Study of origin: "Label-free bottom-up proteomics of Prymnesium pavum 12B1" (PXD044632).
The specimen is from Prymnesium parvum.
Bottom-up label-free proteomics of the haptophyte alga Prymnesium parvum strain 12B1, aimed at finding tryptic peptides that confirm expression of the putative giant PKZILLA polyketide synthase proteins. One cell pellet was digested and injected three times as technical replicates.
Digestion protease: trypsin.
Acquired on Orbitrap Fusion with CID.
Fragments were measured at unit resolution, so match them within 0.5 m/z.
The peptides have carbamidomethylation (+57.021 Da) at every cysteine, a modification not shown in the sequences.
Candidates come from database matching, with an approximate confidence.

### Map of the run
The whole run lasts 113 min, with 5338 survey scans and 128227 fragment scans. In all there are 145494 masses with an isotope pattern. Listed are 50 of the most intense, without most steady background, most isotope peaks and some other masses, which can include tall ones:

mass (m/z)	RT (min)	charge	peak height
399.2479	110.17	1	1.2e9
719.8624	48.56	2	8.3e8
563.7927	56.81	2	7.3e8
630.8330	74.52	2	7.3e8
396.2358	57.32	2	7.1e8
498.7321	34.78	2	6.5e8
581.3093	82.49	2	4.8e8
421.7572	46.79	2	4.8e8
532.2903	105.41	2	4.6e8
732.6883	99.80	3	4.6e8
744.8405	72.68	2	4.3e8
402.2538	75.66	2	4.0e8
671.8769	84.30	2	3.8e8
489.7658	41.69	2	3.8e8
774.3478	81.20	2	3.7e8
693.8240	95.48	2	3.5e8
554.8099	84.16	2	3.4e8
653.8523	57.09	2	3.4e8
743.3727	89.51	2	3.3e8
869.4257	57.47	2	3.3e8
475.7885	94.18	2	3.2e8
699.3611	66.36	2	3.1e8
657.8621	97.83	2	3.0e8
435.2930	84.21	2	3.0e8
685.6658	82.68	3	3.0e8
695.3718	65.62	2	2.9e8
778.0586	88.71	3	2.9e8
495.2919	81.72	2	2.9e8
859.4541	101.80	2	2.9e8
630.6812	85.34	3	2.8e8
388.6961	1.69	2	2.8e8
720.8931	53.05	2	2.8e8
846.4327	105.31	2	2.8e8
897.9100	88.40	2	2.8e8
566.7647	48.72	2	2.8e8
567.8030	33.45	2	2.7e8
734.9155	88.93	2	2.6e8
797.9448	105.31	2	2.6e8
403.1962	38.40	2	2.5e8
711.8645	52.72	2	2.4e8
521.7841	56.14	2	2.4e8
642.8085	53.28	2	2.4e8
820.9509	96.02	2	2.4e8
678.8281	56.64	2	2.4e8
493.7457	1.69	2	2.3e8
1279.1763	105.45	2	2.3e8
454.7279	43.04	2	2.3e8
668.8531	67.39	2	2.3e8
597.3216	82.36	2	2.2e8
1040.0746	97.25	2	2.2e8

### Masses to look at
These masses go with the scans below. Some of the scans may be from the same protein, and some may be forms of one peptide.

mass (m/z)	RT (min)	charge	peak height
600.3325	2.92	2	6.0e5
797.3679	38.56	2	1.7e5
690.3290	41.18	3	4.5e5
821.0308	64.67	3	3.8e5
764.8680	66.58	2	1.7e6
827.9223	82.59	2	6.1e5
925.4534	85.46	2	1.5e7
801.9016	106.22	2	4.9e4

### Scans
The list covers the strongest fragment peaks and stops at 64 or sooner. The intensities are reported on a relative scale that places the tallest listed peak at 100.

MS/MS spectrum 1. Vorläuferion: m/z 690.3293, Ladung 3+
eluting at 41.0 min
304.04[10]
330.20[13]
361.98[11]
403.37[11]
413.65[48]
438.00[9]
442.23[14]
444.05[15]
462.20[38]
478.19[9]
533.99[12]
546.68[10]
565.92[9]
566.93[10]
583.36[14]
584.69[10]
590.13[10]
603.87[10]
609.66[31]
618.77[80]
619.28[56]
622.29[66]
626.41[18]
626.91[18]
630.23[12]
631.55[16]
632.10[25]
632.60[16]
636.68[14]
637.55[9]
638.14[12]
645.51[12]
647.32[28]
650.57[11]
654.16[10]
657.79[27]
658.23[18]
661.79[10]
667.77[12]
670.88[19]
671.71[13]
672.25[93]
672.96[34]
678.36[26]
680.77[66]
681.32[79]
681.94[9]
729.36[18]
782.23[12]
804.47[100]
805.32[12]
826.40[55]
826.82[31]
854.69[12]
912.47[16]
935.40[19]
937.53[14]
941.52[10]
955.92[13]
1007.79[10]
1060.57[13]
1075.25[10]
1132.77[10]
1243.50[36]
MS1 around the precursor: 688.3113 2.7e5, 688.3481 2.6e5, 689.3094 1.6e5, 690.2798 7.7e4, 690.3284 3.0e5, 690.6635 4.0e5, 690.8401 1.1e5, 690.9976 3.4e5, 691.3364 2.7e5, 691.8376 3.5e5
Putative peptide: SASDTPPTNKEDPPPVMSAK [0.90]
Source protein: Arf-GAP domain-containing protein (AB1Y20_000338, A0AB34K7M9)
Fragment annotation: y8^2+ at 413.65 | b5 at 462.20 | b12^2+ at 622.29 | b13^2+ at 670.88 | y7 at 729.36 | y15^2+ at 804.47 | y8 at 826.40 | y17^2+ at 912.47 | y9 at 941.52 | y18^2+ at 955.92 | b12 at 1243.50

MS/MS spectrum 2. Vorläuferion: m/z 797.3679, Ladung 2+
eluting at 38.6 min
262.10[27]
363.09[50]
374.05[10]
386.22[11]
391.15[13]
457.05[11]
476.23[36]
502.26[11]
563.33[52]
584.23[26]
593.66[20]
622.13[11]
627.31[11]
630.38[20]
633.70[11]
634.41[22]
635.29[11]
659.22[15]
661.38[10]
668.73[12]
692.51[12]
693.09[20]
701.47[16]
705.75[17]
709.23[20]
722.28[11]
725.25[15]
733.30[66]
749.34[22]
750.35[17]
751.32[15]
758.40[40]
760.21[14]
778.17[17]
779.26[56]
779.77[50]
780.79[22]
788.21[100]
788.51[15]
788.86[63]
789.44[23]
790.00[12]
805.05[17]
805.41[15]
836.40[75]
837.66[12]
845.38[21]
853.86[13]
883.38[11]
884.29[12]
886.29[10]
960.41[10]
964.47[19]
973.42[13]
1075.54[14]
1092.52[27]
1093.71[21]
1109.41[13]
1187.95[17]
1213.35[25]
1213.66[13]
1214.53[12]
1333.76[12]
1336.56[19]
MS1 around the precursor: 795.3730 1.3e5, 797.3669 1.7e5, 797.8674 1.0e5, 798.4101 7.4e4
Putative peptide: SAVDEQQSDASLTSR [0.99]
Source protein: RING-type domain-containing protein (AB1Y20_000012, A0AB34K3R5)
Fragment annotation: y2 at 262.10 | y3 at 363.09 | y4 at 476.23 | b5 at 502.26 | y5 at 563.33 | b6 at 630.38 | y6 at 634.41 | y6 isotope at 635.29 | y7 at 749.34 | b7 at 758.40 | parent-H2O^2+ at 788.21 | y8 at 836.40 | b8 at 845.38 | b9 at 960.41 | y9 at 964.47 | y10-NH3 at 1075.54 | y10 at 1092.52 | y10 isotope at 1093.71 | y12 at 1336.56

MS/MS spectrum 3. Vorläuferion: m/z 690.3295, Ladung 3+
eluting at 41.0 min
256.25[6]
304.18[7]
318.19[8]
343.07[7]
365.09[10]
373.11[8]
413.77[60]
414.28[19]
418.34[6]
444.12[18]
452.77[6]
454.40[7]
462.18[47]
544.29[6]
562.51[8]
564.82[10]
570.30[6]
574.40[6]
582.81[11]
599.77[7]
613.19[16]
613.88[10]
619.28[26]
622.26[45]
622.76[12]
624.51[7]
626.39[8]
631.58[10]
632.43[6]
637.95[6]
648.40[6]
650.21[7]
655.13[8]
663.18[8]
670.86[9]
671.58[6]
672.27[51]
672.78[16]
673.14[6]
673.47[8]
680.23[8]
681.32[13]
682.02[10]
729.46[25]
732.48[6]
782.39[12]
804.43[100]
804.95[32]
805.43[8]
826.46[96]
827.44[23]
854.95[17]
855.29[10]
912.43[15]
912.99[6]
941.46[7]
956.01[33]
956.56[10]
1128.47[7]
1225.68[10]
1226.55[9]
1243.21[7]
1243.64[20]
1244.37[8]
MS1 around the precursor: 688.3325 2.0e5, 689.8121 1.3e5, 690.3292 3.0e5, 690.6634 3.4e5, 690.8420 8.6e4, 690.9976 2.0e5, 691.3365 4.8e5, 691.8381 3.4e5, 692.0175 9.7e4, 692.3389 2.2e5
Same precursor as scan 1 and at about the same time. Shared peaks include scan 1's b13^2+, y7, y8, y8^2+, y9, y15^2+, y17^2+ and y18^2+.
Putative peptide: SASDTPPTNKEDPPPVMSAK [0.90]
Source protein: Arf-GAP domain-containing protein (AB1Y20_000338, A0AB34K7M9)
Fragment annotation: b4-H2O at 343.07 | y8^2+ at 413.77 | y4-H2O at 418.34 | b5-H2O at 444.12 | b5 at 462.18 | b11^2+ at 564.82 | y11^2+ at 599.77 | b12^2+ at 622.26 | y18^3+ at 637.95 | b13^2+ at 670.86 | y7 at 729.46 | y15^2+ at 804.43 | y8 at 826.46 | y8 isotope at 827.44 | y16^2+ at 854.95 | y17^2+ at 912.43 | y9 at 941.46 | y18^2+ at 956.01 | b11 at 1128.47 | b12 at 1243.64

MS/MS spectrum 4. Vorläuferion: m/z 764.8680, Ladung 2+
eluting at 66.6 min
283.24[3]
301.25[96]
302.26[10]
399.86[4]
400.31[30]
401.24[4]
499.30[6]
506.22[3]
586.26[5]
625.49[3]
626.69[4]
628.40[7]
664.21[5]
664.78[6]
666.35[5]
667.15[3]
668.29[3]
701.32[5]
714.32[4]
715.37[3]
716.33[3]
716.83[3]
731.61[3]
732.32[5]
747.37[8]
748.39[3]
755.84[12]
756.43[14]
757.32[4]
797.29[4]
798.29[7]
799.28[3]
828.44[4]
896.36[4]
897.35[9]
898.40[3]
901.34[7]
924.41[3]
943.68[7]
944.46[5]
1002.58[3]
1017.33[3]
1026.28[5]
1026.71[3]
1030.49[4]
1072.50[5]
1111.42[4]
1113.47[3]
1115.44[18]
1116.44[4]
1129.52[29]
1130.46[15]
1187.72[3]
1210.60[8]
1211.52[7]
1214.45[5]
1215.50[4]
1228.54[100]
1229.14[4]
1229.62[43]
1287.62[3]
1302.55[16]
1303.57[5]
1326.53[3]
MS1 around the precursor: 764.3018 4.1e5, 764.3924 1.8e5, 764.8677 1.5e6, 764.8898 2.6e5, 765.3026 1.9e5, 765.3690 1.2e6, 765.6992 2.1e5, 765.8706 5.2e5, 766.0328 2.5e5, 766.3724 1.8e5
Putative peptide: LIDDEDAEEVVPGK [0.99]
Source protein: Pre-mRNA-splicing factor ISY1 homolog (AB1Y20_022986, A0AB34JFD9)
Fragment annotation: y3-H2O at 283.24 | y3 at 301.25 | y4 at 400.31 | y4 isotope at 401.24 | y5 at 499.30 | b5 at 586.26 | y6 at 628.40 | b6 at 701.32 | parent-H2O^2+ at 755.84 | y8 at 828.44 | b8 at 901.34 | b9 at 1030.49 | y10 at 1072.50 | b10-H2O at 1111.42 | b10 at 1129.52 | b10 isotope at 1130.46 | b11-H2O at 1210.60 | b11-H2O isotope at 1211.52 | b11 at 1228.54 | y12 at 1302.55 | y12 isotope at 1303.57

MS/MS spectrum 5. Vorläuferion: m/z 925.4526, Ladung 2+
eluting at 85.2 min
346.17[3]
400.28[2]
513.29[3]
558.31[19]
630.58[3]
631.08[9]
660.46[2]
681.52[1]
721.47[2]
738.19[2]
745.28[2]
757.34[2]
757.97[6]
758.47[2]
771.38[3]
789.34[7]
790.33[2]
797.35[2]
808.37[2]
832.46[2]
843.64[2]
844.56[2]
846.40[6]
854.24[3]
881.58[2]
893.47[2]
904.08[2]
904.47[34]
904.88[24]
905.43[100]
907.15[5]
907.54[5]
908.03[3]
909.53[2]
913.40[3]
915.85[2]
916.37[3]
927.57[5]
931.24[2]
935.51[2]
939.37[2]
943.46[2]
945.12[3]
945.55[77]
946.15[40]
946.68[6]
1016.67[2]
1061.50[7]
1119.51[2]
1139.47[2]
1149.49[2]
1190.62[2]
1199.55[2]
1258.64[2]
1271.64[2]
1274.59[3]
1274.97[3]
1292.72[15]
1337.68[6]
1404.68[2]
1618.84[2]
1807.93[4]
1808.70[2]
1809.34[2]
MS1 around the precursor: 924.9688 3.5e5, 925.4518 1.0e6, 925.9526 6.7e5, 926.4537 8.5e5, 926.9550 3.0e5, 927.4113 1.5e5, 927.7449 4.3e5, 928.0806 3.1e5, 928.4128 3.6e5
Putative peptide: ATQVIFEGVPSYPDNGR [0.99]
Source protein: Acetyl-coenzyme A synthetase (AB1Y20_000779, A0AB34K5T0)
Fragment annotation: y3 at 346.17 | b4 at 400.28 | b5 at 513.29 | y5 at 558.31 | b6 at 660.46 | b7-H2O at 771.38 | b7 at 789.34 | y7 at 808.37 | b8 at 846.40 | y8 at 905.43 | b9-H2O at 927.57 | b9 at 945.55 | y10 at 1061.50 | y11 at 1190.62 | b12-H2O at 1274.59 | b12 at 1292.72 | y12 at 1337.68

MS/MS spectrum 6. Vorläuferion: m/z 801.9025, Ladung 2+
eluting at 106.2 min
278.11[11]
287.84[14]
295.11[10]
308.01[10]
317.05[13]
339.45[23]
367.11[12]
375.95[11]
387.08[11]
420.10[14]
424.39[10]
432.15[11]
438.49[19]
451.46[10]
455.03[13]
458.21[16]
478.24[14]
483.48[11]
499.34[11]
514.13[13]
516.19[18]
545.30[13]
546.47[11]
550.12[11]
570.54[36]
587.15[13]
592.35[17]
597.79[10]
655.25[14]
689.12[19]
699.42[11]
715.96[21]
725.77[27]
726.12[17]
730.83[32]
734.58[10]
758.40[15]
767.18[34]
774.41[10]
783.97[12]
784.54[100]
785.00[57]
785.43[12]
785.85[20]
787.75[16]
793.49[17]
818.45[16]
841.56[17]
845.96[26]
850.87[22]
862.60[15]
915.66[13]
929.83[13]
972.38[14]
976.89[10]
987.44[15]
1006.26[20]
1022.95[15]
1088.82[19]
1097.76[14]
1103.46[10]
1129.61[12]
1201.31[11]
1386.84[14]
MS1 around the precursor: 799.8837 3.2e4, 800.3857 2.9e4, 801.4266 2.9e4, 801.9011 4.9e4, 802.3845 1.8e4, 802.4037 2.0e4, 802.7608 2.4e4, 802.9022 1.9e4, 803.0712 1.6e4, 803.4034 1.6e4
Putative peptide: no peptide assigned

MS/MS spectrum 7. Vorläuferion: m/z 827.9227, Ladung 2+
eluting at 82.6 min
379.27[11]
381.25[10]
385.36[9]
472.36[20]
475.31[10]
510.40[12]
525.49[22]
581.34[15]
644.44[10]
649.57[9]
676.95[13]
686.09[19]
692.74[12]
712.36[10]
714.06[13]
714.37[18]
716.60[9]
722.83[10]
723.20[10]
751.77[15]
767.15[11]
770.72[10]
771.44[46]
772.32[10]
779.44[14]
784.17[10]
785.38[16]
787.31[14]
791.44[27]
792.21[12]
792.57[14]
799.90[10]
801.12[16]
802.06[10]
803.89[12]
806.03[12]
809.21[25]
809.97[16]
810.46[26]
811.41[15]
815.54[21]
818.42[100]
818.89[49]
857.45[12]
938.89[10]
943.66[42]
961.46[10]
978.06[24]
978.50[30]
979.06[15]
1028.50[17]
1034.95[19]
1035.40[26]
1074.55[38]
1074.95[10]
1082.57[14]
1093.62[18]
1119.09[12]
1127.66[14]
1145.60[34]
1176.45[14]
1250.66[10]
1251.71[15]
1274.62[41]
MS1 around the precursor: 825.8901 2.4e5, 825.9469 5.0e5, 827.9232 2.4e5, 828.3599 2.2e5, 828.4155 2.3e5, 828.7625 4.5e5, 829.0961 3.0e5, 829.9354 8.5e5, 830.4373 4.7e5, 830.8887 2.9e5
Putative peptide: IPAVEAMDPSTASPLR [0.99]
Source protein: NAD(P)(+)--arginine ADP-ribosyltransferase (AB1Y20_023064, A0AB34JG02)
Fragment annotation: b4 at 381.25 | y3 at 385.36 | y4 at 472.36 | b5 at 510.40 | b6 at 581.34 | y6 at 644.44 | b7 at 712.36 | y15^2+ at 771.44 | y8-H2O at 810.46 | y8-H2O isotope at 811.41 | parent-H2O^2+ at 818.42 | y9 at 943.66 | y10 at 1074.55 | y11 at 1145.60 | y12 at 1274.62

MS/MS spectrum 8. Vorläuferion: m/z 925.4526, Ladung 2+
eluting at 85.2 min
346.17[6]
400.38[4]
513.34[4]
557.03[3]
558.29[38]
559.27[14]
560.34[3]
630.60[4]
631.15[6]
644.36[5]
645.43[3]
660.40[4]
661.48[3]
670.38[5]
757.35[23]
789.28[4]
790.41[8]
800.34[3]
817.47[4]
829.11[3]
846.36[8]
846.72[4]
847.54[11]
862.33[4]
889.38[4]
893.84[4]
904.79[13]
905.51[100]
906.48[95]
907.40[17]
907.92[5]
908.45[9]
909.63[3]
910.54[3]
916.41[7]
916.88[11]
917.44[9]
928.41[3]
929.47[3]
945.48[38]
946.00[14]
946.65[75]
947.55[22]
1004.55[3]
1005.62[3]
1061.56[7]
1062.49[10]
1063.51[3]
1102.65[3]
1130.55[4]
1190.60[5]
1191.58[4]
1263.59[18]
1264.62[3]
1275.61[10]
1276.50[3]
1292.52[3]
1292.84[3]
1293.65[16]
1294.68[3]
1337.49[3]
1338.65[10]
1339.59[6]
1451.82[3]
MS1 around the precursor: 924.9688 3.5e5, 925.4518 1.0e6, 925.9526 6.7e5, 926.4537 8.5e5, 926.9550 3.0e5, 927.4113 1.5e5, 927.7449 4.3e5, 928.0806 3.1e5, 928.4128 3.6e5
Same precursor as scan 5 and at about the same time. Shared peaks include scan 5's b8, b9, b12, y3, y5, y8, y10 and y11.
Putative peptide: ATQVIFEGVPSYPDNGR [0.99]
Source protein: Acetyl-coenzyme A synthetase (AB1Y20_000779, A0AB34K5T0)
Fragment annotation: y3 at 346.17 | b4 at 400.38 | b5 at 513.34 | y5 at 558.29 | y5 isotope at 559.27 | b6 at 660.40 | b7 at 789.28 | y7-H2O at 790.41 | b8 at 846.36 | y8 at 905.51 | b9-NH3 at 928.41 | b9 at 945.48 | y9 at 1004.55 | y10 at 1061.56 | y11 at 1190.60 | y11 isotope at 1191.58 | b12-NH3 at 1275.61 | b12-NH3 isotope at 1276.50 | b12 at 1292.84

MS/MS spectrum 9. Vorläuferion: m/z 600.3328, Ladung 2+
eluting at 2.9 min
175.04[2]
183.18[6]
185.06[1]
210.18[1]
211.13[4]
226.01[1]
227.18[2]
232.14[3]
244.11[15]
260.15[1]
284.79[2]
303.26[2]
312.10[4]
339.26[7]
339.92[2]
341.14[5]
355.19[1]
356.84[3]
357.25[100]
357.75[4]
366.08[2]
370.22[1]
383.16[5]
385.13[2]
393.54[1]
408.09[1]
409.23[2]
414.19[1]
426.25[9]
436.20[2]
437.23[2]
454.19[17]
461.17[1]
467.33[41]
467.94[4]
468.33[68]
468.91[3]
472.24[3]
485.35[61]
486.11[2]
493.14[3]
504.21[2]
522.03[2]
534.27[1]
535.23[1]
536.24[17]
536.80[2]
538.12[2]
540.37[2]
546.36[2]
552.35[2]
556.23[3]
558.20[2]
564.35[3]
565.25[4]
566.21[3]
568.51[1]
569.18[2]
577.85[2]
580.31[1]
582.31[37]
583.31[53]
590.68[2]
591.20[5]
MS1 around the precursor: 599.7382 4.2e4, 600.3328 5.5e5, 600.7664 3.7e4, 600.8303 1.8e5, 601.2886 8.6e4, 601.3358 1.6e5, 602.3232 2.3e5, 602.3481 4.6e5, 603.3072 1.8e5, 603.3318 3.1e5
Putative peptide: not identified

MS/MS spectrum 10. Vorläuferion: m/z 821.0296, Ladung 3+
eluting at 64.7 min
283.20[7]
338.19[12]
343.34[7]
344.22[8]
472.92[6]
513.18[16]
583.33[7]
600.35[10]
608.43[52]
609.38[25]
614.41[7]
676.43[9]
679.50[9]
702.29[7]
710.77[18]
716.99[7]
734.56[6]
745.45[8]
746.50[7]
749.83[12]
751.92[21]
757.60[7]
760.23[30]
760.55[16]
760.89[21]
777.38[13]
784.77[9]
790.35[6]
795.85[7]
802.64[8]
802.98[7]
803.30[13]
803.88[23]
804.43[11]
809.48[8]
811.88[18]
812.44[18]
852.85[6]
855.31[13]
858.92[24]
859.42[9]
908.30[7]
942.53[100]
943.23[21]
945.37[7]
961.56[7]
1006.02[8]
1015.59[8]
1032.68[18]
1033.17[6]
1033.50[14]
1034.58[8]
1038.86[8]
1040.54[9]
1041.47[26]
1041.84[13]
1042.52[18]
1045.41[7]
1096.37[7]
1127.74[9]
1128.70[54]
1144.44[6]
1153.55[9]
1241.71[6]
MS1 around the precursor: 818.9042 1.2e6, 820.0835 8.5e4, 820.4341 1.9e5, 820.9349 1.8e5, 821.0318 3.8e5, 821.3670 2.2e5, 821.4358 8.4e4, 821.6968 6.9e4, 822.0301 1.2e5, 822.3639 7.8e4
Putative peptide: SQRPYLASECNNVSDCEIYR [0.90]
Source protein: Pre-mRNA-splicing factor ISY1 homolog (AB1Y20_022986, A0AB34JFD9)
Fragment annotation: y2 at 338.19 | a3 at 344.22 | b5-H2O at 614.41 | b12^2+ at 710.77 | b6 at 745.45 | b13^2+ at 760.23 | b14^2+ at 803.88 | y6 at 855.31 | y14^2+ at 858.92 | y7 at 942.53 | b17^2+ at 1006.02 | b9-NH3 at 1015.59 | b9 at 1032.68 | y8 at 1041.47 | y17^2+ at 1045.41

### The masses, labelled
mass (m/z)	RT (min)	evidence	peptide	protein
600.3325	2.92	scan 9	unlabelled	-
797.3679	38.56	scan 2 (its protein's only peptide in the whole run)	SAVDEQQSDASLTSR	RING-type domain-containing protein (A0AB34K3R5) (rests on one peptide)
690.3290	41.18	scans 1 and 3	SASDTPPTNKEDPPPVMSAK	Arf-GAP domain-containing protein (A0AB34K7M9)
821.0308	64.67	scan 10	SQRPYLASECNNVSDCEIYR	Pre-mRNA-splicing factor ISY1 homolog (A0AB34JFD9)
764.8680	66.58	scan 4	LIDDEDAEEVVPGK	Pre-mRNA-splicing factor ISY1 homolog (A0AB34JFD9)
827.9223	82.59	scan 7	IPAVEAMDPSTASPLR	NAD(P)(+)--arginine ADP-ribosyltransferase (A0AB34JG02)
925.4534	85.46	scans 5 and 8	ATQVIFEGVPSYPDNGR	Acetyl-coenzyme A synthetase (A0AB34K5T0)
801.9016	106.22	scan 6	unlabelled	-

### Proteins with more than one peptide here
- Scans 4 and 10: 2 peptides of Pre-mRNA-splicing factor ISY1 homolog (AB1Y20_022986, A0AB34JFD9). These scans cover residues 28-47 and 107-120 of its 276 residues.